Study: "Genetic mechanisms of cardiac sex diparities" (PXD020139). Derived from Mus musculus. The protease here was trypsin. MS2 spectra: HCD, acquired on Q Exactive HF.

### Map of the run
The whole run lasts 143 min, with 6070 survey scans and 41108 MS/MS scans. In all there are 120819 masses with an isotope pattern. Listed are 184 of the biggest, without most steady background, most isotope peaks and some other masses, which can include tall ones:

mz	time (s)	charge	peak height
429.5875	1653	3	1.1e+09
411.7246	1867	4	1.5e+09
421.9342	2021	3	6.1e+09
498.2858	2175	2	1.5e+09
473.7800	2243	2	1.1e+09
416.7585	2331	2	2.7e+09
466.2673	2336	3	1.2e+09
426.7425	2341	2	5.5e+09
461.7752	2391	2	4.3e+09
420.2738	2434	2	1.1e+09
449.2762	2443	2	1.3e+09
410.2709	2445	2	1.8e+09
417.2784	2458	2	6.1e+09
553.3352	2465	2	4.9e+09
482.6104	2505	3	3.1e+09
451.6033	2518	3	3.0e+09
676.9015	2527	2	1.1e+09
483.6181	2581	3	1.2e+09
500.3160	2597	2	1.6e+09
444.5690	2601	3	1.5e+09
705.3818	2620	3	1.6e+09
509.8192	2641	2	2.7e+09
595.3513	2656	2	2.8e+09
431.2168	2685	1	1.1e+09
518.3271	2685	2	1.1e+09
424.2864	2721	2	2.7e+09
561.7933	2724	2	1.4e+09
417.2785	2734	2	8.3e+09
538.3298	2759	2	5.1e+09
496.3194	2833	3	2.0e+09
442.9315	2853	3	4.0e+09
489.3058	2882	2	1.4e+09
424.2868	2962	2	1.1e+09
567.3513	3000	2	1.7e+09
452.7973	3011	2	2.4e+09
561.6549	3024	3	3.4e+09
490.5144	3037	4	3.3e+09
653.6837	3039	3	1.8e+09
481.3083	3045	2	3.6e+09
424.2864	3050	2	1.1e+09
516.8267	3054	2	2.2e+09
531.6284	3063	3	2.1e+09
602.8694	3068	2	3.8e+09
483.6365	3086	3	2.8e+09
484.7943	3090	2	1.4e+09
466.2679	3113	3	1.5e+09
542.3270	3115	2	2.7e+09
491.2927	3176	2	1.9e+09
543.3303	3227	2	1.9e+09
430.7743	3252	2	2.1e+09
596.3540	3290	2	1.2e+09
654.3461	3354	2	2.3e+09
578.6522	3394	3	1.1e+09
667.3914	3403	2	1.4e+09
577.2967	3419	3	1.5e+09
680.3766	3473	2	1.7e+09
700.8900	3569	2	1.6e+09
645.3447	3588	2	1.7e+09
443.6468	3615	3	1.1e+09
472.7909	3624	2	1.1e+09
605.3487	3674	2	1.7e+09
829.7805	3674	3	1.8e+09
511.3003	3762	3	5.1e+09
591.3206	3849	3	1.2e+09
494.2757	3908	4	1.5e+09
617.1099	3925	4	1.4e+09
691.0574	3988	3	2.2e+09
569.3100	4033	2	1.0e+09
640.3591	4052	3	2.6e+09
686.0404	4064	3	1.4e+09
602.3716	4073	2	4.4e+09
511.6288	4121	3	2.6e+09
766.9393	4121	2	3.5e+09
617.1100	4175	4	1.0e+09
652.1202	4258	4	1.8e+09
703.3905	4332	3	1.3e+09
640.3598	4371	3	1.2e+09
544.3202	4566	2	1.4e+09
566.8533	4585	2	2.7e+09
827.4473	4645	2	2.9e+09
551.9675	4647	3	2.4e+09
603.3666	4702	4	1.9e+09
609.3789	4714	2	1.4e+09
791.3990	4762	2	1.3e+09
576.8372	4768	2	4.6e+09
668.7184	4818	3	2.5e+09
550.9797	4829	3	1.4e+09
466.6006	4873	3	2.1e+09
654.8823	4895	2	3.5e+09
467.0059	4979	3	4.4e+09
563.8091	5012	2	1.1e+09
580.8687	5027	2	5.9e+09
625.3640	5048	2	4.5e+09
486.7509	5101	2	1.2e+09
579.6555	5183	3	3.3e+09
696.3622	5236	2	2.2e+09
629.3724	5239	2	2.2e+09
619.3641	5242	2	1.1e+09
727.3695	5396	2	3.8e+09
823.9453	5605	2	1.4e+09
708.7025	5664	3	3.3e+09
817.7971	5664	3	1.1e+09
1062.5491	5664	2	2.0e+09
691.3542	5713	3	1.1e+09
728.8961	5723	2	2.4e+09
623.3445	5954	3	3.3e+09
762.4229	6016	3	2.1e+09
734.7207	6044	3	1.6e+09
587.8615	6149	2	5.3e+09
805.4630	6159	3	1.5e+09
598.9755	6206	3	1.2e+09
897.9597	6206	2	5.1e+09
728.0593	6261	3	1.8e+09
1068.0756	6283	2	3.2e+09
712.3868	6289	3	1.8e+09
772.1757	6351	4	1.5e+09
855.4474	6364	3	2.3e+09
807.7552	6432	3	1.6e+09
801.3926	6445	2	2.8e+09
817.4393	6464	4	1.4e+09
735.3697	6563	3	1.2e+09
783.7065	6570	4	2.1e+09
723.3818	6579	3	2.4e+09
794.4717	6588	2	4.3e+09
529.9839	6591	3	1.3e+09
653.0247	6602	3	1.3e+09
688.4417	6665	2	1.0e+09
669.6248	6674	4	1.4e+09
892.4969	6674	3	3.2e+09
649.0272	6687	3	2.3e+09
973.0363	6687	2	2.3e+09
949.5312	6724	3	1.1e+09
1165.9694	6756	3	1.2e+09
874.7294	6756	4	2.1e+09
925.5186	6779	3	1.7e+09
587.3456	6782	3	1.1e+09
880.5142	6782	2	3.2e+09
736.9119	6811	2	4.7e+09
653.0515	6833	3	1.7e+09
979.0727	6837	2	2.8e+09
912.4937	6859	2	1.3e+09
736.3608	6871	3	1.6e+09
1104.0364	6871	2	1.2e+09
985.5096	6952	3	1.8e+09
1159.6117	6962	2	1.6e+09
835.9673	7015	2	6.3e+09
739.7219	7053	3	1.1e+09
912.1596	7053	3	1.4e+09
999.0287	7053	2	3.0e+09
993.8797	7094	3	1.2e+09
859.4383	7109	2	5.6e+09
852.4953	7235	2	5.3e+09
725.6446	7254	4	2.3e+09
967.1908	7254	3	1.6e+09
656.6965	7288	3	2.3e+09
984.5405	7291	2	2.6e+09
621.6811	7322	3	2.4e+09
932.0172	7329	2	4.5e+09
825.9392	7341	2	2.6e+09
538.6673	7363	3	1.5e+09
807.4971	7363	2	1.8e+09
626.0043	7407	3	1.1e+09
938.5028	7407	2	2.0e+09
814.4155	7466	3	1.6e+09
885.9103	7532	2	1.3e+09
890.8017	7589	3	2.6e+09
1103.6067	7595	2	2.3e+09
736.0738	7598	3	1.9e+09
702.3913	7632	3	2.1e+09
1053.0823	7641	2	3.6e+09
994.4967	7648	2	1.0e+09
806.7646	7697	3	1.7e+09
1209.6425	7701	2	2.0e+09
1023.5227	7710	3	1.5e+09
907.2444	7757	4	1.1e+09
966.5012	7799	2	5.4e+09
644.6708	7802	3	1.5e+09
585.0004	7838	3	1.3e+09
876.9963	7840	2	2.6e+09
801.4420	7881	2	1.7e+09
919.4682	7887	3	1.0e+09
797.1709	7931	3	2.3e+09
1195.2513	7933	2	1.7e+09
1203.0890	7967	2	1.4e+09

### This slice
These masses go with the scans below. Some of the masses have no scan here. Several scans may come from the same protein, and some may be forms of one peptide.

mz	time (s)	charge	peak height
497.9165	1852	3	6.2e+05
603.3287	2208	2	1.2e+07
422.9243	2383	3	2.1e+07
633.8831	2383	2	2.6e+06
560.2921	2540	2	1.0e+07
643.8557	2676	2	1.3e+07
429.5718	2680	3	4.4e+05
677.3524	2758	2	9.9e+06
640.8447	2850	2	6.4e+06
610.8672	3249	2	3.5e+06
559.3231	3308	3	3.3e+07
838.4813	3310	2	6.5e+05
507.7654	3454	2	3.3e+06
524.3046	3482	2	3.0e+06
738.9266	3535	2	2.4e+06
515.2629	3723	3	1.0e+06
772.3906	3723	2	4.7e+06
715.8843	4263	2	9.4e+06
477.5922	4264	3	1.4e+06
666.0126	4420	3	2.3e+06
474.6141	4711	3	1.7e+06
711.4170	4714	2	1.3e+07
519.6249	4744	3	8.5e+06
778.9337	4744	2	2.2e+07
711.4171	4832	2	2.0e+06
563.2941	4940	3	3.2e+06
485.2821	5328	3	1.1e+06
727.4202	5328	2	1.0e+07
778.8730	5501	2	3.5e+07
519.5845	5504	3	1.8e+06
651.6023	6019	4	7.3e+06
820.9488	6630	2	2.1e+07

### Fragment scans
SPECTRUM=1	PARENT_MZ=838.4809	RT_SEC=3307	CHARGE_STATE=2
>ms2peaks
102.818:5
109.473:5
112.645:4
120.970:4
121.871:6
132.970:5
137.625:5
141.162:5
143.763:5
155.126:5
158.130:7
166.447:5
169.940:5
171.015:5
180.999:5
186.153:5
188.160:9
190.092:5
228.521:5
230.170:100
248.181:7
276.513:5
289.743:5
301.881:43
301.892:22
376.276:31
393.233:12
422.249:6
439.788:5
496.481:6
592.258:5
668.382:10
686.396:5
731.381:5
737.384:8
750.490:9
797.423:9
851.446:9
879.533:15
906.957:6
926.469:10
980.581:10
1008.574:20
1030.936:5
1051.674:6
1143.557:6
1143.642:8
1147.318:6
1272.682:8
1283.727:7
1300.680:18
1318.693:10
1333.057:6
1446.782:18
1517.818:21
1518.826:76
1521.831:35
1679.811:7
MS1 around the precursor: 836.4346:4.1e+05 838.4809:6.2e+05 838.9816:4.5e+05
Suggested sequence: [TMT6plex]-YK[TMT6plex]EEYEK[TMT6plex]
How sure: 98%
Source protein: Nebulin-related-anchoring protein (Nrap, Q80XB4)
Interpreted peaks: 230.17 = tag ion, 376.28 = y1+, 393.23 = b1+, 668.38 = y3+, 750.49 = b2+, 797.42 = y4+, 879.53 = b3+, 926.47 = y5+, 980.58 = a4+, 1008.57 = b4+, 1272.68 = a6+, 1283.73 = y6+, 1300.68 = b6+

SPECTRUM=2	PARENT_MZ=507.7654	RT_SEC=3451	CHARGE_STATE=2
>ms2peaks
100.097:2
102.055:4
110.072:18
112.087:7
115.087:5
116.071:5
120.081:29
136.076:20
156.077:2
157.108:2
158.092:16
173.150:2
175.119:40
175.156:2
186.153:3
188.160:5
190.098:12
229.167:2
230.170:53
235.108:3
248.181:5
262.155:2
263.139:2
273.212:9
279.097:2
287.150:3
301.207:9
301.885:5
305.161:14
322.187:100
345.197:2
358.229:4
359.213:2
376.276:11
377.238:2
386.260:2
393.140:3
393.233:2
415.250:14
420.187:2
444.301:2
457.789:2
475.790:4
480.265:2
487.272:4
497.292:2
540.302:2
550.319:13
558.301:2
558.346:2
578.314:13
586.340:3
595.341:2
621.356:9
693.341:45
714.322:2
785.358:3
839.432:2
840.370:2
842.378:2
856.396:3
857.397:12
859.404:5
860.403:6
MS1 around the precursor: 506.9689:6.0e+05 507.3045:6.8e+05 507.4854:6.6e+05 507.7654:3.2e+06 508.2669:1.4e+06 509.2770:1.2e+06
Suggested sequence: [TMT6plex]-AGGYDFR
How sure: 98%
Source protein: Nebulin-related-anchoring protein (Nrap, Q80XB4)
Interpreted peaks: 112.09 = imm R-NH3, 120.08 = imm F, 136.08 = imm Y, 157.11 = y1-H2O+, 158.09 = y1-NH3+, 175.12 = y1+, 230.17 = tag ion, 273.21 = a1+, 279.10 = int YD, 301.21 = b1+, 305.16 = y2-NH3+, 322.19 = y2+, 358.23 = b2+, 393.14 = int GGYD, 415.25 = b3+, 420.19 = y3-NH3+, 550.32 = a4+, 578.31 = b4+, 693.34 = b5+, 714.32 = y6+

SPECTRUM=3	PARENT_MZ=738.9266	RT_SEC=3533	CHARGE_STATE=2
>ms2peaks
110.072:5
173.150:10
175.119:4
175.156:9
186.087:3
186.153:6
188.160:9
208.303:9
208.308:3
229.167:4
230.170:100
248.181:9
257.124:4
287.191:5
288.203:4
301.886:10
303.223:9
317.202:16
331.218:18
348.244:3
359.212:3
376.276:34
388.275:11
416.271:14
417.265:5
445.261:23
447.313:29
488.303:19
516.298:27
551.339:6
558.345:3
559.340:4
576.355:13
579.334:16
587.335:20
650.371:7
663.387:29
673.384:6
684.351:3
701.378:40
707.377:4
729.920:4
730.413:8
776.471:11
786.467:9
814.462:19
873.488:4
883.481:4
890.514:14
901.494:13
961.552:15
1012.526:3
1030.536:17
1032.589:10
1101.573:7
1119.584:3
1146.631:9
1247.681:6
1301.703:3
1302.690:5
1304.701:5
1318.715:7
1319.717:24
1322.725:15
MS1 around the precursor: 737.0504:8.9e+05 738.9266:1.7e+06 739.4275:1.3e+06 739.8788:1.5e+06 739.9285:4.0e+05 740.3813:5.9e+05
Suggested sequence: [TMT6plex]-TNAANLSEAK[TMT6plex]
How sure: 99%
Source protein: Nebulin-related-anchoring protein (Nrap, Q80XB4)
Interpreted peaks: 186.09 = int NA, 230.17 = tag ion, 257.12 = int NAA, 303.22 = a1+, 331.22 = b1+, 376.28 = y1+, 417.27 = a2+, 445.26 = b2+, 447.31 = y2+, 488.30 = a3+, 516.30 = b3+, 558.35 = y3-H2O+, 559.34 = a4+, 576.36 = y3+, 587.34 = b4+, 663.39 = y4+, 673.38 = a5+, 684.35 = b5-NH3+, 701.38 = b5+, 729.92 = parent-H2O++, 730.41 = parent-NH3++, 776.47 = y5+, 786.47 = a6+, 814.46 = b6+, 873.49 = y6-NH3+, 883.48 = b7-H2O+, 890.51 = y6+, 901.49 = b7+, 961.55 = y7+, 1012.53 = b8-H2O+, 1030.54 = b8+, 1032.59 = y8+, 1101.57 = b9+, 1146.63 = y9+

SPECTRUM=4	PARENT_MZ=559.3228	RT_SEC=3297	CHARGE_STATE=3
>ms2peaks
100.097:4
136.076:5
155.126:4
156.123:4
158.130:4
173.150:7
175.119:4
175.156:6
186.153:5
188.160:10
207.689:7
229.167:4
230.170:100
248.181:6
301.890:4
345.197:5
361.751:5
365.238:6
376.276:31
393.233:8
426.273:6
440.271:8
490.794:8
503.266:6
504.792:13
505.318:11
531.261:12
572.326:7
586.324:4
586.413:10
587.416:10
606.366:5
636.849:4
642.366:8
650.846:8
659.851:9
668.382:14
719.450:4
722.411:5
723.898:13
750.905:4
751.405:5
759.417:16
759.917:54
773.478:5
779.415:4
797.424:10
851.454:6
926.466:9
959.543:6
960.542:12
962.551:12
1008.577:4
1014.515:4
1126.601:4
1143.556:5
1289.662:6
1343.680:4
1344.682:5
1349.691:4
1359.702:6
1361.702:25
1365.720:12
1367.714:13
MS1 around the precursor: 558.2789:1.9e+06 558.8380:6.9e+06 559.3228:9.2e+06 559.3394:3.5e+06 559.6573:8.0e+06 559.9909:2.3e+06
The same neutral mass as scan 1, in a different charge state and at about the same time. Recurring here: that scan's b1+, b4+, y1+, y3+, y4+ and y5+.
Suggested sequence: [TMT6plex]-YK[TMT6plex]EEYEK[TMT6plex]
How sure: 99%
Source protein: Nebulin-related-anchoring protein (Nrap, Q80XB4)
Interpreted peaks: 136.08 = imm Y, 230.17 = tag ion, 365.24 = a1+, 376.28 = y1+, 393.23 = b1+, 440.27 = b3++, 504.79 = b4++, 505.32 = y2+, 586.32 = b5++, 642.37 = y6++, 650.85 = b6++, 668.38 = y3+, 779.42 = y4-H2O+, 797.42 = y4+, 926.47 = y5+, 1008.58 = b4+

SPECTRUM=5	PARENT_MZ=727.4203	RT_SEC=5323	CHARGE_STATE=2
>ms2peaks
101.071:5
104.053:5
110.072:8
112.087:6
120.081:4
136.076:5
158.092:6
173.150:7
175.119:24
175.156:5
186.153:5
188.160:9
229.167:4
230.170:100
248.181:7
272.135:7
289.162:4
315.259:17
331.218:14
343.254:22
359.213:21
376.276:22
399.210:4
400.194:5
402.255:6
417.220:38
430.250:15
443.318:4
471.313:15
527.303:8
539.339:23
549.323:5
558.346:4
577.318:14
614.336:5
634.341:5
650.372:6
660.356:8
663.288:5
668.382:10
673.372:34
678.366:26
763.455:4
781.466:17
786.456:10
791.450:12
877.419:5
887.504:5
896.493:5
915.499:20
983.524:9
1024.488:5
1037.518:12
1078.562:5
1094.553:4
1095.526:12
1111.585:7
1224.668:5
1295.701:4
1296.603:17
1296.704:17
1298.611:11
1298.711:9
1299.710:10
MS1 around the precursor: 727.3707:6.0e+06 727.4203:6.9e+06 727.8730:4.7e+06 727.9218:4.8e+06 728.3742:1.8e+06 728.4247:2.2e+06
Suggested sequence: [TMT6plex]-LQSDLEYK[TMT6plex]
How sure: 99%
Source protein: Nebulin-related-anchoring protein (Nrap, Q80XB4)
Interpreted peaks: 101.07 = imm Q, 136.08 = imm Y, 230.17 = tag ion, 315.26 = a1+, 343.25 = b1+, 376.28 = y1+, 443.32 = a2+, 471.31 = b2+, 539.34 = y2+, 558.35 = b3+, 650.37 = y3-H2O+, 668.38 = y3+, 673.37 = b4+, 763.46 = y4-H2O+, 781.47 = y4+, 786.46 = b5+, 887.50 = a6+, 896.49 = y5+, 915.50 = b6+, 983.52 = y6+, 1078.56 = b7+, 1094.55 = y7-NH3+, 1111.59 = y7+

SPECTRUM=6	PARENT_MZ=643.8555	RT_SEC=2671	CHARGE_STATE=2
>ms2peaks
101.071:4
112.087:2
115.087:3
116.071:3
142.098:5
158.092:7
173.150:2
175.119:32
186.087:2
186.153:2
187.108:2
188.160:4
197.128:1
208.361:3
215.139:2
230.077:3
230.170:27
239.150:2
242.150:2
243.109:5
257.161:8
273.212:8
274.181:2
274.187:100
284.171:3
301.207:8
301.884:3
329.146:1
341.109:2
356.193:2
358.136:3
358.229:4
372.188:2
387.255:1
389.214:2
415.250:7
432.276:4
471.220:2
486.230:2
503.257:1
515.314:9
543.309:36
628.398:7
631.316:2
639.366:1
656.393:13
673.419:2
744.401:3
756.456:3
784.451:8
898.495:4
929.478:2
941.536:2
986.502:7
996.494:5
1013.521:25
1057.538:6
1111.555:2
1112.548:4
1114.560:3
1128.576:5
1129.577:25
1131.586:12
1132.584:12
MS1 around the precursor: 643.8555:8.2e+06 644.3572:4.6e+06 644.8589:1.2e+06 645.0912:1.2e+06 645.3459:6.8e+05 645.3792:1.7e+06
Suggested sequence: [TMT6plex]-AGGQLQNDVR
How sure: 99%
Source protein: Nebulin-related-anchoring protein (Nrap, Q80XB4)
Interpreted peaks: 101.07 = imm Q, 112.09 = imm R-NH3, 158.09 = y1-NH3+, 175.12 = y1+, 186.09 = int GQ, 230.08 = int ND, 230.17 = tag ion, 242.15 = int QL, 243.11 = int QN, 257.16 = y2-NH3+, 273.21 = a1+, 274.19 = y2+, 301.21 = b1+, 329.15 = int NDV, 356.19 = int LQN, 358.14 = int QND, 358.23 = b2+, 372.19 = y3-NH3+, 387.26 = a3+, 389.21 = y3+, 415.25 = b3+, 471.22 = int LQND, 486.23 = y4-NH3+, 503.26 = y4+, 515.31 = a4+, 543.31 = b4+, 628.40 = a5+, 631.32 = y5+, 639.37 = b5-NH3+, 656.39 = b5+, 744.40 = y6+, 756.46 = a6+, 784.45 = b6+, 898.50 = b7+, 929.48 = y8+, 986.50 = y9+, 996.49 = b8-NH3+, 1013.52 = b8+

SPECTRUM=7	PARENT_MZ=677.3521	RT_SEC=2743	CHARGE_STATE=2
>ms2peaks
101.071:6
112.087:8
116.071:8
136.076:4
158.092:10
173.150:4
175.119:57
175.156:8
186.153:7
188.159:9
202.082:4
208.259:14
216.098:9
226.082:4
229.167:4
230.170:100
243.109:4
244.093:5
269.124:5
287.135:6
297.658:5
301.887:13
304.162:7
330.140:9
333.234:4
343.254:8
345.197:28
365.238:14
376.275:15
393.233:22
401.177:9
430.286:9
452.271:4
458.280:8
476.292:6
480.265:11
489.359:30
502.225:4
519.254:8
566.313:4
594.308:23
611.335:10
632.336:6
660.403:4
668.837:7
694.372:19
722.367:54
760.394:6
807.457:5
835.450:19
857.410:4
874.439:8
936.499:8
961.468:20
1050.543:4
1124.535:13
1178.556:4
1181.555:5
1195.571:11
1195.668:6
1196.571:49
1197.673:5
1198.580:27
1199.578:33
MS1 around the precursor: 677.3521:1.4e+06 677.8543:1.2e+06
Suggested sequence: [TMT6plex]-YSNQITNER
How sure: 99%
Source protein: Nebulin-related-anchoring protein (Nrap, Q80XB4)
Interpreted peaks: 101.07 = imm Q, 112.09 = imm R-NH3, 136.08 = imm Y, 158.09 = y1-NH3+, 175.12 = y1+, 230.17 = tag ion, 287.14 = y2-NH3+, 304.16 = y2+, 330.14 = int SNQ, 365.24 = a1+, 393.23 = b1+, 401.18 = y3-NH3+, 452.27 = a2+, 480.27 = b2+, 502.23 = y4-NH3+, 519.25 = y4+, 566.31 = a3+, 594.31 = b3+, 632.34 = y5+, 668.84 = parent-NH3++, 694.37 = a4+, 722.37 = b4+, 760.39 = y6+, 807.46 = a5+, 835.45 = b5+, 857.41 = y7-NH3+, 874.44 = y7+, 936.50 = b6+, 961.47 = y8+, 1050.54 = b7+

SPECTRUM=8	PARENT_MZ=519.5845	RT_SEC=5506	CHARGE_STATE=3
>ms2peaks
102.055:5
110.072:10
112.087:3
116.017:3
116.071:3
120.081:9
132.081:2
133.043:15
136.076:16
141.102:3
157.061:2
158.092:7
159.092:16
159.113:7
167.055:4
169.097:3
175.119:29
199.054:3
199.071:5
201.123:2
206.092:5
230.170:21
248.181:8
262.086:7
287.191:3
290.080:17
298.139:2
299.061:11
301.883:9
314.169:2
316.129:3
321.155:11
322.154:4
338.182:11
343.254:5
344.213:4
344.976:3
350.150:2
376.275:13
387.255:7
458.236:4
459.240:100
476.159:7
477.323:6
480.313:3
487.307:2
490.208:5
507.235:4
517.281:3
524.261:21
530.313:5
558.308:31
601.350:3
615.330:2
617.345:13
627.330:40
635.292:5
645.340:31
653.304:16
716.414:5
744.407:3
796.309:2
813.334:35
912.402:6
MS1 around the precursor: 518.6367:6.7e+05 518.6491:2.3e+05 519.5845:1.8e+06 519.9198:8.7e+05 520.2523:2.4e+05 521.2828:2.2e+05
Suggested sequence: [TMT6plex]-GGDVSVC[Carbamidomethyl]EWYR
How sure: 99%
Source protein: Cytochrome c oxidase subunit 6B1 (Cox6b1, P56391)
Interpreted peaks: 102.06 = imm E, 112.09 = imm R-NH3, 133.04 = imm C(cam), 136.08 = imm Y, 158.09 = y1-NH3+, 159.09 = imm W, 175.12 = y1+, 230.17 = tag ion, 262.09 = int C[Carbamidomethyl]E-CO, 287.19 = b1+, 290.08 = int C[Carbamidomethyl]E, 316.13 = int EW, 321.16 = y2-NH3+, 322.15 = int WY-CO, 338.18 = y2+, 344.21 = b2+, 350.15 = int WY, 459.24 = b3+, 476.16 = int C[Carbamidomethyl]EW, 507.24 = y3-NH3+, 524.26 = y3+, 530.31 = a4+, 558.31 = b4+, 617.35 = a5+, 627.33 = b5-H2O+, 635.29 = y4-H2O+, 645.34 = b5+, 653.30 = y4+, 716.41 = a6+, 744.41 = b6+, 796.31 = y5-NH3+, 813.33 = y5+, 912.40 = y6+

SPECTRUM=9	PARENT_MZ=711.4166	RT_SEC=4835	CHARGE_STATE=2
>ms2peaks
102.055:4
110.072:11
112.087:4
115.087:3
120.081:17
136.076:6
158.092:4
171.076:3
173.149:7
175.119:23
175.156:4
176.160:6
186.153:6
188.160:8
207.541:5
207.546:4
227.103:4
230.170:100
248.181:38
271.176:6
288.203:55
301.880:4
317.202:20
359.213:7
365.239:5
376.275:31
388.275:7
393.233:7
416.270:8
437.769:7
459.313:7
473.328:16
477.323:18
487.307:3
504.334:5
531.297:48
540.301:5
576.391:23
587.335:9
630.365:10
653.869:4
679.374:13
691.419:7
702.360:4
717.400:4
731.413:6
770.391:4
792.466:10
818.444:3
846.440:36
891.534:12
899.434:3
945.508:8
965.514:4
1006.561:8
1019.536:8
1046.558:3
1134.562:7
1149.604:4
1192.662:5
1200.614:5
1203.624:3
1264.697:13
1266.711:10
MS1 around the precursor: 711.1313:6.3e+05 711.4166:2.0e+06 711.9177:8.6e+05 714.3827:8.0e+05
Suggested sequence: [TMT6plex]-SVDVTDVTK[TMT6plex]
How sure: 99%
Source protein: Lysine-specific demethylase PHF2 (Phf2, Q9WTU0)
Interpreted peaks: 230.17 = tag ion, 317.20 = b1+, 376.28 = y1+, 388.28 = a2+, 416.27 = b2+, 459.31 = y2-H2O+, 477.32 = y2+, 531.30 = b3+, 576.39 = y3+, 630.37 = b4+, 691.42 = y4+, 731.41 = b5+, 792.47 = y5+, 818.44 = a6+, 846.44 = b6+, 891.53 = y6+, 945.51 = b7+, 1006.56 = y7+, 1046.56 = b8+

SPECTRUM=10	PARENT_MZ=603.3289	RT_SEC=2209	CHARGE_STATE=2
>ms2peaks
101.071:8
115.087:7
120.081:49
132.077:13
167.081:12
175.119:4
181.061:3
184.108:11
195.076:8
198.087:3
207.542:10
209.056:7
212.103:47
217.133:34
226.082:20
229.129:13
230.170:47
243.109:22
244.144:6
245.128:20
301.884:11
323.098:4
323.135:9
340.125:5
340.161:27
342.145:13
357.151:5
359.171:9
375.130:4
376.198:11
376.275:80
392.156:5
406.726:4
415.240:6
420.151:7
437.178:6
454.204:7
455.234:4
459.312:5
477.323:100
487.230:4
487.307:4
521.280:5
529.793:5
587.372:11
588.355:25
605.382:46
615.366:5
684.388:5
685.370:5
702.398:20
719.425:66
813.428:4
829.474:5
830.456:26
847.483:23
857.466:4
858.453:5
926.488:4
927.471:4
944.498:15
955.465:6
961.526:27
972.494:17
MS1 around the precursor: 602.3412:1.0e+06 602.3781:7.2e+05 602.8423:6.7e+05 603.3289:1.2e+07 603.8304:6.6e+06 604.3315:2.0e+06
Suggested sequence: FPNQNQTK[TMT6plex]
How sure: 99%
Source protein: Cytochrome c oxidase subunit 6B1 (Cox6b1, P56391)
Interpreted peaks: 101.07 = imm Q, 120.08 = imm F, 184.11 = int PN-CO, 212.10 = int PN, 217.13 = a2+, 230.17 = tag ion, 243.11 = int NQ, 245.13 = b2+, 340.16 = int PNQ, 342.15 = b3-NH3+, 357.15 = int NQN, 359.17 = b3+, 376.28 = y1+, 415.24 = y5-H2O++, 454.20 = int PNQN, 459.31 = y2-H2O+, 477.32 = y2+, 487.23 = b4+, 521.28 = y7-NH3++, 529.79 = y7++, 587.37 = y3-H2O+, 588.36 = y3-NH3+, 605.38 = y3+, 702.40 = y4-NH3+, 719.43 = y4+, 829.47 = y5-H2O+, 830.46 = y5-NH3+, 847.48 = y5+, 944.50 = y6-NH3+, 961.53 = y6+

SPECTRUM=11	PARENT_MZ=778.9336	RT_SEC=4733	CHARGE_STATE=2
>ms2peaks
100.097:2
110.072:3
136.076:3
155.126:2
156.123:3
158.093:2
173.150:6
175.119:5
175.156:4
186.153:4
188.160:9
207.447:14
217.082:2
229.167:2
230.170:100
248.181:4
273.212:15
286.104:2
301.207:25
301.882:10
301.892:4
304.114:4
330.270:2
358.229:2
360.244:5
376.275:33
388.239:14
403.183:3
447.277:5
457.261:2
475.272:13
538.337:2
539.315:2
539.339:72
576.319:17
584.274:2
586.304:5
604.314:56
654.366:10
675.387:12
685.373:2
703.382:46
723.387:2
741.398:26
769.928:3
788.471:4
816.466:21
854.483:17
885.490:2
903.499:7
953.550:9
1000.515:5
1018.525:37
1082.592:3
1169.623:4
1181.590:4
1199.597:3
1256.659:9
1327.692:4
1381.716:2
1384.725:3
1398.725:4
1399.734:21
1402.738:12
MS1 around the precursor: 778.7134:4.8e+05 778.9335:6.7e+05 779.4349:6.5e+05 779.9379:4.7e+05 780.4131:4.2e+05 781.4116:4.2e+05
Suggested sequence: [TMT6plex]-ASSEVISDYK[TMT6plex]
How sure: 99%
Source protein: Nebulin-related-anchoring protein (Nrap, Q80XB4)
Interpreted peaks: 136.08 = imm Y, 217.08 = int SE, 230.17 = tag ion, 273.21 = a1+, 286.10 = int SSE-H2O, 301.21 = b1+, 304.11 = int SSE, 360.24 = a2+, 376.28 = y1+, 388.24 = b2+, 403.18 = int SSEV, 447.28 = a3+, 457.26 = b3-H2O+, 475.27 = b3+, 539.34 = y2+, 576.32 = a4+, 586.30 = b4-H2O+, 604.31 = b4+, 654.37 = y3+, 675.39 = a5+, 685.37 = b5-H2O+, 703.38 = b5+, 723.39 = y4-H2O+, 741.40 = y4+, 769.93 = parent-H2O++, 788.47 = a6+, 816.47 = b6+, 854.48 = y5+, 885.49 = b7-H2O+, 903.50 = b7+, 953.55 = y6+, 1000.52 = b8-H2O+, 1018.53 = b8+, 1082.59 = y7+, 1169.62 = y8+, 1181.59 = b9+, 1256.66 = y9+

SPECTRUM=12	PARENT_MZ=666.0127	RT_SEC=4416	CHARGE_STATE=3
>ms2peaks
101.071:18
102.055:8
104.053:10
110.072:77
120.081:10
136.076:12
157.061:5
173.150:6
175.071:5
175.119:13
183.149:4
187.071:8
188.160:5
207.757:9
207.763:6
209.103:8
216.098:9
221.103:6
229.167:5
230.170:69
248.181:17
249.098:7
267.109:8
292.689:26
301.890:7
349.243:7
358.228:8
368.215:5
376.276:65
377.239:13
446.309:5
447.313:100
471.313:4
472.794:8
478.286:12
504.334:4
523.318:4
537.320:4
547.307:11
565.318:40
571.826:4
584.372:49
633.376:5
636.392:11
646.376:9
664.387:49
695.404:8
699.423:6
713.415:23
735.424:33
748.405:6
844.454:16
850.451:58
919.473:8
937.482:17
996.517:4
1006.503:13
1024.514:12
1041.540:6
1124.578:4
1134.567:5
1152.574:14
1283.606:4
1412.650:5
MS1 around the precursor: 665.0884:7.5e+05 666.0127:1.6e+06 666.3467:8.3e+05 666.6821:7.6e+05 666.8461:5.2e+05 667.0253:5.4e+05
Suggested sequence: [TMT6plex]-FTSVADSSQMEHAK[TMT6plex]
How sure: 99%
Source protein: Nebulin-related-anchoring protein (Nrap, Q80XB4)
Interpreted peaks: 101.07 = imm Q, 102.06 = imm E, 104.05 = imm M, 110.07 = imm H, 120.08 = imm F, 157.06 = int SS-H2O, 175.07 = int SS, 187.07 = int AD, 209.10 = int HA, 216.10 = int SQ, 230.17 = tag ion, 249.10 = int EH-H2O, 267.11 = int EH, 292.69 = y3++, 349.24 = a1+, 376.28 = y1+, 377.24 = b1+, 447.31 = y2+, 478.29 = b2+, 537.32 = a3+, 547.31 = b3-H2O+, 565.32 = b3+, 584.37 = y3+, 636.39 = a4+, 646.38 = b4-H2O+, 664.39 = b4+, 695.40 = y4-H2O+, 713.42 = y4+, 735.42 = b5+, 844.45 = y5+, 850.45 = b6+, 919.47 = b7-H2O+, 937.48 = b7+, 996.52 = a8+, 1006.50 = b8-H2O+, 1024.51 = b8+, 1041.54 = y7-H2O+, 1124.58 = a9+, 1134.57 = b9-H2O+, 1152.57 = b9+, 1283.61 = b10+, 1412.65 = b11+

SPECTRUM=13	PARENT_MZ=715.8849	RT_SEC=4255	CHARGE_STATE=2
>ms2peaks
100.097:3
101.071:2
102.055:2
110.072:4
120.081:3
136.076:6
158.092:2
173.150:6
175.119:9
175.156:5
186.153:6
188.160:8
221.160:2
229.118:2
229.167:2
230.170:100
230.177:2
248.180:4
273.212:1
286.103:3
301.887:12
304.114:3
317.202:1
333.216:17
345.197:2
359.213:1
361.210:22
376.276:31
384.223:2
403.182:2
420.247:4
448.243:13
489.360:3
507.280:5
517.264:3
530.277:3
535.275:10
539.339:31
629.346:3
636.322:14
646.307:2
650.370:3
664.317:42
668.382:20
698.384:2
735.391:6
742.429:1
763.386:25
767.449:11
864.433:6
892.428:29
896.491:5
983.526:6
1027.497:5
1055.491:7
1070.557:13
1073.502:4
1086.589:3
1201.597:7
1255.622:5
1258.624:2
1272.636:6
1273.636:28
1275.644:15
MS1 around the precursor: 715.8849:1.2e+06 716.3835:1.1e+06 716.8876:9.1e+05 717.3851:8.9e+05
Suggested sequence: [TMT6plex]-MSSEVEYK[TMT6plex]
How sure: 99%
Source protein: Nebulin-related-anchoring protein (Nrap, Q80XB4)
Interpreted peaks: 102.06 = imm E, 136.08 = imm Y, 229.12 = int EV, 230.17 = tag ion, 286.10 = int SSE-H2O, 304.11 = int SSE, 333.22 = a1+, 361.21 = b1+, 376.28 = y1+, 403.18 = int SSEV, 420.25 = a2+, 448.24 = b2+, 507.28 = a3+, 517.26 = b3-H2O+, 535.28 = b3+, 539.34 = y2+, 636.32 = a4+, 646.31 = b4-H2O+, 650.37 = y3-H2O+, 664.32 = b4+, 668.38 = y3+, 735.39 = a5+, 763.39 = b5+, 767.45 = y4+, 864.43 = a6+, 892.43 = b6+, 896.49 = y5+, 983.53 = y6+, 1027.50 = a7+, 1055.49 = b7+, 1070.56 = y7+

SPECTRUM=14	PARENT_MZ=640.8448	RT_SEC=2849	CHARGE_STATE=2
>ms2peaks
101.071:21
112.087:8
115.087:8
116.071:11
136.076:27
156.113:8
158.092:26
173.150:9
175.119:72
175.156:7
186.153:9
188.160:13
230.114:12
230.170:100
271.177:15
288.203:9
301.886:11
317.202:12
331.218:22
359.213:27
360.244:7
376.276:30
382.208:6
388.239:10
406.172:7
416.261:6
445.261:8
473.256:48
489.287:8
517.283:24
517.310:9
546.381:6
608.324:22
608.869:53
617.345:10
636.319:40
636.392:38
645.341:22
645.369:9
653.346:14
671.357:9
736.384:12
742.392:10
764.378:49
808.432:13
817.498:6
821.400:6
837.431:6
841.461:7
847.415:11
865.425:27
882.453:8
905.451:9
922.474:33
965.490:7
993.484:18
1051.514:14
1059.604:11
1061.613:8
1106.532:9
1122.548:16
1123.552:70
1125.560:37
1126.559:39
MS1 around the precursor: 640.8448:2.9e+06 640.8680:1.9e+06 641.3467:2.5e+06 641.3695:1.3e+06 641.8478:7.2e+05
Suggested sequence: [TMT6plex]-ENYQTQLR
How sure: 99%
Source protein: Nebulin-related-anchoring protein (Nrap, Q80XB4)
Interpreted peaks: 101.07 = imm Q, 112.09 = imm R-NH3, 136.08 = imm Y, 158.09 = y1-NH3+, 175.12 = y1+, 230.11 = int QT, 230.17 = tag ion, 271.18 = y2-NH3+, 288.20 = y2+, 331.22 = a1+, 359.21 = b1+, 406.17 = int NYQ, 416.26 = y3+, 445.26 = a2+, 473.26 = b2+, 517.31 = y4+, 608.32 = a3+, 636.32 = b3+, 645.37 = y5+, 736.38 = a4+, 764.38 = b4+, 808.43 = y6+, 837.43 = a5+, 847.42 = b5-H2O+, 865.43 = b5+, 905.45 = y7-NH3+, 922.47 = y7+, 965.49 = a6+, 993.48 = b6+

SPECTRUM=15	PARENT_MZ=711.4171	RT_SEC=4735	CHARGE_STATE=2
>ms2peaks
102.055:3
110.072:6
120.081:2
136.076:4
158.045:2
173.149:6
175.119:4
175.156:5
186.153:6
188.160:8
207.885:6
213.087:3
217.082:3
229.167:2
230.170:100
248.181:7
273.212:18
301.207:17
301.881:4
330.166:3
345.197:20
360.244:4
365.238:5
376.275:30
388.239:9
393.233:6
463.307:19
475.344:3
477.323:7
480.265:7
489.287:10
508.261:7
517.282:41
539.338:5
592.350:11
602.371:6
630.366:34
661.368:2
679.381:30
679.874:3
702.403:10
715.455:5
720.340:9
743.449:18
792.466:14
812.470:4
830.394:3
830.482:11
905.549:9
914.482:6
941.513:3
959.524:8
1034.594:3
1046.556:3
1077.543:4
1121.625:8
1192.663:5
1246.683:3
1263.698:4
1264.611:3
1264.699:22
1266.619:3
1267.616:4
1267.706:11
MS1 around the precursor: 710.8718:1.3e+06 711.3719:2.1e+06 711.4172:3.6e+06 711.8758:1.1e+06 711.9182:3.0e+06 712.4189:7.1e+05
Suggested sequence: [TMT6plex]-ASELISESK[TMT6plex]
How sure: 99%
Source protein: Nebulin-related-anchoring protein (Nrap, Q80XB4)
Interpreted peaks: 102.06 = imm E, 217.08 = int SE, 230.17 = tag ion, 273.21 = a1+, 301.21 = b1+, 330.17 = int SEL, 360.24 = a2+, 376.28 = y1+, 388.24 = b2+, 463.31 = y2+, 489.29 = a3+, 517.28 = b3+, 592.35 = y3+, 602.37 = a4+, 630.37 = b4+, 661.37 = y4-H2O+, 679.38 = y4+, 715.46 = a5+, 743.45 = b5+, 792.47 = y5+, 812.47 = b6-H2O+, 830.48 = b6+, 905.55 = y6+, 941.51 = b7-H2O+, 959.52 = b7+, 1034.59 = y7+, 1046.56 = b8+, 1121.63 = y8+

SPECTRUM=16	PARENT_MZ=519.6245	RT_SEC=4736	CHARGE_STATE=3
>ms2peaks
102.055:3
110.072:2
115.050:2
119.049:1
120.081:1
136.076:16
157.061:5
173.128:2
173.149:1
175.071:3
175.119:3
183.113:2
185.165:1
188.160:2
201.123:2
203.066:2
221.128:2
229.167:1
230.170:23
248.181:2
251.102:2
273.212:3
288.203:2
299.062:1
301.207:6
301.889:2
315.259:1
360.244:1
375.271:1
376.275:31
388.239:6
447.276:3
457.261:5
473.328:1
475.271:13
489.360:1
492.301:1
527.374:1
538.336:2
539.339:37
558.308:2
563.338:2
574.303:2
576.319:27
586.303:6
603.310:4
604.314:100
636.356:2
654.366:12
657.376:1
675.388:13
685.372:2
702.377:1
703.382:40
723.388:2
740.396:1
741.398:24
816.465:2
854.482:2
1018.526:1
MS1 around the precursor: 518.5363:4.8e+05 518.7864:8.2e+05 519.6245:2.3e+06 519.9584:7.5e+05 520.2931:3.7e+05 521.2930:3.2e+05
The same neutral mass as scan 11, at another charge and at about the same time. Shared peaks include that scan's b5+, b6+, b8+, y1+, y2+, y3+, y4+ and y5+.
Suggested sequence: [TMT6plex]-ASSEVISDYK[TMT6plex]
How sure: 99%
Source protein: Nebulin-related-anchoring protein (Nrap, Q80XB4)
Interpreted peaks: 102.06 = imm E, 136.08 = imm Y, 157.06 = int SS-H2O, 173.13 = int IS-CO, 175.07 = int SS, 183.11 = int IS-H2O, 201.12 = int IS, 203.07 = int SD, 230.17 = tag ion, 273.21 = a1+, 301.21 = b1+, 360.24 = a2+, 376.28 = y1+, 388.24 = b2+, 447.28 = a3+, 457.26 = b3-H2O+, 475.27 = b3+, 539.34 = y2+, 576.32 = a4+, 586.30 = b4-H2O+, 604.31 = b4+, 636.36 = y3-H2O+, 654.37 = y3+, 675.39 = a5+, 685.37 = b5-H2O+, 703.38 = b5+, 723.39 = y4-H2O+, 741.40 = y4+, 816.47 = b6+, 854.48 = y5+, 1018.53 = b8+

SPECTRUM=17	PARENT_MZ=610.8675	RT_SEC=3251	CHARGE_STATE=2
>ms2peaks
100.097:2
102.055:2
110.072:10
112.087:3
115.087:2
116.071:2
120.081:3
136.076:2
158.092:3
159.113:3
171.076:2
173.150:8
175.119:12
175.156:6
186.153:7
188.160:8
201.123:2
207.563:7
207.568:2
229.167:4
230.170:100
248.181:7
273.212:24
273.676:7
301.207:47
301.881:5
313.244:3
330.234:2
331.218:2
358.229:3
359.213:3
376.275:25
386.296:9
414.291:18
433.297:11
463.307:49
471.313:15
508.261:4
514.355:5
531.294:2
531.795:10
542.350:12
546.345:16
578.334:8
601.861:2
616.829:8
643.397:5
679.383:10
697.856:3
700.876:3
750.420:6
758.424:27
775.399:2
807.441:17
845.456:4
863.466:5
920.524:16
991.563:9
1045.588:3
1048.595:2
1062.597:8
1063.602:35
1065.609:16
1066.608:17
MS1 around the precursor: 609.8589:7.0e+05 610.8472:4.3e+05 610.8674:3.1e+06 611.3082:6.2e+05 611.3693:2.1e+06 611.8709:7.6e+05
Suggested sequence: [TMT6plex]-ALGATDSK[TMT6plex]
How sure: 99%
Source protein: Nebulin-related-anchoring protein (Nrap, Q80XB4)
Interpreted peaks: 230.17 = tag ion, 273.21 = a1+, 301.21 = b1+, 376.28 = y1+, 386.30 = a2+, 414.29 = b2+, 463.31 = y2+, 471.31 = b3+, 514.36 = a4+, 542.35 = b4+, 578.33 = y3+, 601.86 = parent-H2O++, 643.40 = b5+, 679.38 = y4+, 750.42 = y5+, 758.42 = b6+, 807.44 = y6+, 845.46 = b7+, 920.52 = y7+

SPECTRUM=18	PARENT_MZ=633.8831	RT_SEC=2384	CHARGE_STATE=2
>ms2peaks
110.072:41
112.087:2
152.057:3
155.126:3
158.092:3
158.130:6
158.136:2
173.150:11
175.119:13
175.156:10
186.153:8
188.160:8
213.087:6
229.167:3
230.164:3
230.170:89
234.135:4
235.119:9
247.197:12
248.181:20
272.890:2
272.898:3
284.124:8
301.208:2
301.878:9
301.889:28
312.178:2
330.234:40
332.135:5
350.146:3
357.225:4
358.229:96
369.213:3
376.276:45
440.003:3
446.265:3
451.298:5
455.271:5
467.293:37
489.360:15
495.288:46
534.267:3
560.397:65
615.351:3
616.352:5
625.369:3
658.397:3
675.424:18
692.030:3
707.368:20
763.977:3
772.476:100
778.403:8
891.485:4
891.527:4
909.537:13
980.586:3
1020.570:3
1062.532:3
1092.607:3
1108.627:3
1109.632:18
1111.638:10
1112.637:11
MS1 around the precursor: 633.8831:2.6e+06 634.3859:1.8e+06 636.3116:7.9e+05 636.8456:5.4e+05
Suggested sequence: [TMT6plex]-QHPDALK[TMT6plex]
How sure: 99%
Source protein: Nebulin-related-anchoring protein (Nrap, Q80XB4)
Interpreted peaks: 110.07 = imm H, 213.09 = int PD, 230.17 = tag ion, 235.12 = int HP, 284.12 = int PDA, 330.23 = a1+, 350.15 = int HPD, 358.23 = b1+, 376.28 = y1+, 446.27 = y6-H2O++, 455.27 = y6++, 467.29 = a2+, 489.36 = y2+, 495.29 = b2+, 560.40 = y3+, 625.37 = parent-NH3++, 658.40 = y4-NH3+, 675.42 = y4+, 707.37 = b4+, 772.48 = y5+, 778.40 = b5+, 891.49 = b6+, 891.53 = y6-H2O+, 909.54 = y6+

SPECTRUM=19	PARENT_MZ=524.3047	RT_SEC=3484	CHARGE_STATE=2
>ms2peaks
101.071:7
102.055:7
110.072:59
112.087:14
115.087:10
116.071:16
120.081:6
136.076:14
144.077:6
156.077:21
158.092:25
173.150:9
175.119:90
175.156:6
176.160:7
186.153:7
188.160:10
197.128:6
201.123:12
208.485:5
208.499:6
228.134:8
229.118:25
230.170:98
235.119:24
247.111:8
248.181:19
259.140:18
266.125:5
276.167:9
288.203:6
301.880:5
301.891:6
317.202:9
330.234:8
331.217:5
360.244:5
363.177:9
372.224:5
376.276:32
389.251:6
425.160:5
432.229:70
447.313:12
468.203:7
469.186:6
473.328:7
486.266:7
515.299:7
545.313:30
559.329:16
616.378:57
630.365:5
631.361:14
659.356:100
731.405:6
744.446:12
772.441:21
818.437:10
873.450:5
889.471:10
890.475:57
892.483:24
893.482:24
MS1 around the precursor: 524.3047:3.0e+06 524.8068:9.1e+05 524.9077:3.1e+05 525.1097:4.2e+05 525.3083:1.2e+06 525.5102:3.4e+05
Suggested sequence: [TMT6plex]-SDLNLTR
How sure: 99%
Source protein: Nebulin-related-anchoring protein (Nrap, Q80XB4)
Interpreted peaks: 112.09 = imm R-NH3, 158.09 = y1-NH3+, 175.12 = y1+, 230.17 = tag ion, 259.14 = y2-NH3+, 276.17 = y2+, 317.20 = b1+, 372.22 = y3-NH3+, 389.25 = y3+, 432.23 = b2+, 486.27 = y4-NH3+, 515.30 = parent-H2O++, 545.31 = b3+, 616.38 = y5+, 631.36 = a4+, 659.36 = b4+, 731.41 = y6+, 744.45 = a5+, 772.44 = b5+

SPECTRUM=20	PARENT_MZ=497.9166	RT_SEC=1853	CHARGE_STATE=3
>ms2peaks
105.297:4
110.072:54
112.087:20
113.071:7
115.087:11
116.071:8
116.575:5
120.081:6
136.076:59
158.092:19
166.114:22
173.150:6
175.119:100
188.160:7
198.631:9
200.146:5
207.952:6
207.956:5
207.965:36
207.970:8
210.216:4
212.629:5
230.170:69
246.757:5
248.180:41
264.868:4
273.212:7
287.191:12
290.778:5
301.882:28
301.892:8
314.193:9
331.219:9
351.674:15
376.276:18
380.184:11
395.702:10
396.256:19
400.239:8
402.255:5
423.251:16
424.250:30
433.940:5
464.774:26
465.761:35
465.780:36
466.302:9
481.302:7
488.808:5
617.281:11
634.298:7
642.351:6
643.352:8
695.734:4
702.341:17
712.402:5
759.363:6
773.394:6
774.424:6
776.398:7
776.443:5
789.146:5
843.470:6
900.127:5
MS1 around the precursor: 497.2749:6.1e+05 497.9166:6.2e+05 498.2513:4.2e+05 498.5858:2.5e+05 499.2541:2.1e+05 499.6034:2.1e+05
Suggested sequence: [TMT6plex]-GHYDGVGMDRR
How sure: 99%
Source protein: Nebulin-related-anchoring protein (Nrap, Q80XB4)
Interpreted peaks: 110.07 = imm H, 112.09 = imm R-NH3, 136.08 = imm Y, 158.09 = y1-NH3+, 166.11 = y2++, 175.12 = y1+, 212.63 = b2++, 230.17 = tag ion, 287.19 = b1+, 314.19 = y2-NH3+, 331.22 = y2+, 351.67 = b4++, 380.18 = b5++, 395.70 = y7++, 396.26 = a2+, 424.25 = b2+, 617.28 = y5-NH3+, 702.34 = b4+, 759.36 = b5+

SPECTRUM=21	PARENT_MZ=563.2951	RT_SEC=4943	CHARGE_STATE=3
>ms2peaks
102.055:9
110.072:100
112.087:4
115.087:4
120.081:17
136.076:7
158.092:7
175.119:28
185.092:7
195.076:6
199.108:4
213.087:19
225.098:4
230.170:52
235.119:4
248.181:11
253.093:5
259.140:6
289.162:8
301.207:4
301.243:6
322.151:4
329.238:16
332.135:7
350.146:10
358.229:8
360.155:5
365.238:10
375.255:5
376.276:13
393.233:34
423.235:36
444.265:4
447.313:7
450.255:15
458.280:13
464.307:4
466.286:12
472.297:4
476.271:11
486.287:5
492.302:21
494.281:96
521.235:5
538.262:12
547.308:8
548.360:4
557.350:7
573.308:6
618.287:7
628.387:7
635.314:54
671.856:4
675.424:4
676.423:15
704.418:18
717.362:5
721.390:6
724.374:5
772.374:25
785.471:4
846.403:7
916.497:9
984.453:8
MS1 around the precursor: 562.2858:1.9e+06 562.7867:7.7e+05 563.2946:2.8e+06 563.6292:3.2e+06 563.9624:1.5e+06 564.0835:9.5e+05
Suggested sequence: [TMT6plex]-YTPIPDHPDFTR
How sure: 99%
Source protein: Nebulin-related-anchoring protein (Nrap, Q80XB4)
Interpreted peaks: 110.07 = imm H, 112.09 = imm R-NH3, 120.08 = imm F, 136.08 = imm Y, 158.09 = y1-NH3+, 175.12 = y1+, 185.09 = int PD-CO, 199.11 = int TP, 213.09 = int PD, 225.10 = int DH-CO, 230.17 = tag ion, 235.12 = int HP, 253.09 = int DH, 259.14 = y2-NH3+, 350.15 = int PDH, 360.16 = int PDF, 365.24 = a1+, 393.23 = b1+, 423.24 = y3+, 466.29 = a2+, 476.27 = b2-H2O+, 494.28 = b2+, 521.24 = y4-NH3+, 538.26 = y4+, 618.29 = y5-NH3+, 635.31 = y5+, 676.42 = a4+, 704.42 = b4+, 772.37 = y6+, 916.50 = b6+, 984.45 = y8+

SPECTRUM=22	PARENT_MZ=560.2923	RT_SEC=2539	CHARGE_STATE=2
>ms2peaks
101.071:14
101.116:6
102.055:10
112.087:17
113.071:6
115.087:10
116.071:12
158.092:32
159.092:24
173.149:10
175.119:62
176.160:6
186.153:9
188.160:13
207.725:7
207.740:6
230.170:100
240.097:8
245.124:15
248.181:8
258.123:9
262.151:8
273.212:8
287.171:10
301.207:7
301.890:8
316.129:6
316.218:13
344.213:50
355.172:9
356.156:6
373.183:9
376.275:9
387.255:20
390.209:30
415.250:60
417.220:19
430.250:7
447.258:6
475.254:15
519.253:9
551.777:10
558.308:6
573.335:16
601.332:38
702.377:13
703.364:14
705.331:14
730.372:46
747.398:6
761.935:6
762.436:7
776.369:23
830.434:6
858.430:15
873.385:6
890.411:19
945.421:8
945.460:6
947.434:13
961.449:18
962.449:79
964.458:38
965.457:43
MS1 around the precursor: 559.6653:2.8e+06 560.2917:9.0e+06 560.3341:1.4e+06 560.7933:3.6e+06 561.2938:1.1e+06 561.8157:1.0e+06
Suggested sequence: [TMT6plex]-NAWEQSR
How sure: 99%
Source protein: Nebulin-related-anchoring protein (Nrap, Q80XB4)
Interpreted peaks: 101.07 = imm Q, 102.06 = imm E, 112.09 = imm R-NH3, 158.09 = y1-NH3+, 159.09 = imm W, 175.12 = y1+, 230.17 = tag ion, 245.12 = y2-NH3+, 258.12 = int AW, 262.15 = y2+, 316.13 = int WE, 316.22 = a1+, 344.21 = b1+, 373.18 = y3-NH3+, 387.26 = a2+, 390.21 = y3+, 415.25 = b2+, 519.25 = y4+, 551.78 = parent-NH3++, 573.34 = a3+, 601.33 = b3+, 702.38 = a4+, 705.33 = y5+, 730.37 = b4+, 776.37 = y6+, 830.43 = a5+, 858.43 = b5+, 945.46 = b6+

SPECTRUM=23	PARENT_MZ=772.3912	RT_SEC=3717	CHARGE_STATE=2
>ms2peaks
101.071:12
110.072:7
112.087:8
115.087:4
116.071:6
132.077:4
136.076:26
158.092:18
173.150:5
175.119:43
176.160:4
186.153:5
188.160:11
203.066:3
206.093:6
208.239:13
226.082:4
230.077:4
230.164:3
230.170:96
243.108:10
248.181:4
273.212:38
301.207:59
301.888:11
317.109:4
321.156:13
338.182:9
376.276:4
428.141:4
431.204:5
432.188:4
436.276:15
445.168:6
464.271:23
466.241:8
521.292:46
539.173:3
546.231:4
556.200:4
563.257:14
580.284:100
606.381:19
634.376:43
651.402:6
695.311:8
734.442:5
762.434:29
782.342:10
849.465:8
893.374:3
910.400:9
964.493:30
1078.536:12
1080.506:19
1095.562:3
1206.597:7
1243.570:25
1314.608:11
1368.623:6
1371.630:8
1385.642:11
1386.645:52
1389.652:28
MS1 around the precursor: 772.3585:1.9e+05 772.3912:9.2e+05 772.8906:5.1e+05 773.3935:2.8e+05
Suggested sequence: [TMT6plex]-AYGLQSDNQYR
How sure: 99%
Source protein: Nebulin-related-anchoring protein (Nrap, Q80XB4)
Interpreted peaks: 101.07 = imm Q, 112.09 = imm R-NH3, 136.08 = imm Y, 158.09 = y1-NH3+, 175.12 = y1+, 203.07 = int SD, 230.08 = int DN, 230.17 = tag ion, 243.11 = int NQ, 273.21 = a1+, 301.21 = b1+, 317.11 = int SDN, 321.16 = y2-NH3+, 338.18 = y2+, 436.28 = a2+, 445.17 = int QSDN, 464.27 = b2+, 466.24 = y3+, 521.29 = b3+, 563.26 = y4-NH3+, 580.28 = y4+, 606.38 = a4+, 634.38 = b4+, 695.31 = y5+, 734.44 = a5+, 762.43 = b5+, 782.34 = y6+, 849.47 = b6+, 893.37 = y7-NH3+, 910.40 = y7+, 964.49 = b7+, 1078.54 = b8+, 1080.51 = y9+, 1206.60 = b9+, 1243.57 = y10+

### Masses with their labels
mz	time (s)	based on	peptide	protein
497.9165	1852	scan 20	[TMT6plex]-GHYDGVGMDRR	Nrap
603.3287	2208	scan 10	FPNQNQTK[TMT6plex]	Cox6b1
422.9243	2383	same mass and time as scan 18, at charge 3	[TMT6plex]-QHPDALK[TMT6plex]	Nrap
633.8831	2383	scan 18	[TMT6plex]-QHPDALK[TMT6plex]	Nrap
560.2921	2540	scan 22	[TMT6plex]-NAWEQSR	Nrap
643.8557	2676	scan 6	[TMT6plex]-AGGQLQNDVR	Nrap
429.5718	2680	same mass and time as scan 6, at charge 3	[TMT6plex]-AGGQLQNDVR	Nrap
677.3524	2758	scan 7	[TMT6plex]-YSNQITNER	Nrap
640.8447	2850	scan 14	[TMT6plex]-ENYQTQLR	Nrap
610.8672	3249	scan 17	[TMT6plex]-ALGATDSK[TMT6plex]	Nrap
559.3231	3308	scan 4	[TMT6plex]-YK[TMT6plex]EEYEK[TMT6plex]	Nrap
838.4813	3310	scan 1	[TMT6plex]-YK[TMT6plex]EEYEK[TMT6plex]	Nrap
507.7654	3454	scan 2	[TMT6plex]-AGGYDFR	Nrap
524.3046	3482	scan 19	[TMT6plex]-SDLNLTR	Nrap
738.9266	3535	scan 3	[TMT6plex]-TNAANLSEAK[TMT6plex]	Nrap
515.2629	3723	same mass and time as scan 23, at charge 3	[TMT6plex]-AYGLQSDNQYR	Nrap
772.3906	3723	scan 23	[TMT6plex]-AYGLQSDNQYR	Nrap
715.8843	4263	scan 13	[TMT6plex]-MSSEVEYK[TMT6plex]	Nrap
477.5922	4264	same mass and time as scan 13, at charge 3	[TMT6plex]-MSSEVEYK[TMT6plex]	Nrap
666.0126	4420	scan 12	[TMT6plex]-FTSVADSSQMEHAK[TMT6plex]	Nrap
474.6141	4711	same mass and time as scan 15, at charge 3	[TMT6plex]-ASELISESK[TMT6plex]	Nrap
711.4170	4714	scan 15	[TMT6plex]-ASELISESK[TMT6plex]	Nrap
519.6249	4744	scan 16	[TMT6plex]-ASSEVISDYK[TMT6plex]	Nrap
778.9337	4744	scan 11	[TMT6plex]-ASSEVISDYK[TMT6plex]	Nrap
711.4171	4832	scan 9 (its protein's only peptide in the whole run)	[TMT6plex]-SVDVTDVTK[TMT6plex]	Phf2 (rests on one peptide)
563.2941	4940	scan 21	[TMT6plex]-YTPIPDHPDFTR	Nrap
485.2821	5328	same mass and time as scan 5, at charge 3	[TMT6plex]-LQSDLEYK[TMT6plex]	Nrap
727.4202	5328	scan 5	[TMT6plex]-LQSDLEYK[TMT6plex]	Nrap
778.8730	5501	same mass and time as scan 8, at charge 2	[TMT6plex]-GGDVSVC[Carbamidomethyl]EWYR	Cox6b1
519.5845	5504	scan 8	[TMT6plex]-GGDVSVC[Carbamidomethyl]EWYR	Cox6b1
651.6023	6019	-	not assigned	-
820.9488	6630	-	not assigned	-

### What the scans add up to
- Scans 1, 2, 3, 4, 5, 6, 7, 11, 12, 13, 14, 15, 16, 17, 18, 19, 20, 21, 22 and 23: 18 peptides of Nebulin-related-anchoring protein (Nrap, Q80XB4). These scans cover residues 216-225, 407-425, 580-586, 591-598, 608-615, 724-737, 851-858, 914-924, 960-966, 1052-1061, 1192-1200, 1224-1232, 1259-1268, 1488-1499, 1514-1527 and 1654-1660 of its 1728 residues.
- Scans 8 and 10: 2 peptides of Cytochrome c oxidase subunit 6B1 (Cox6b1, P56391). These scans cover residues 21-28 and 48-58 of its 86 residues.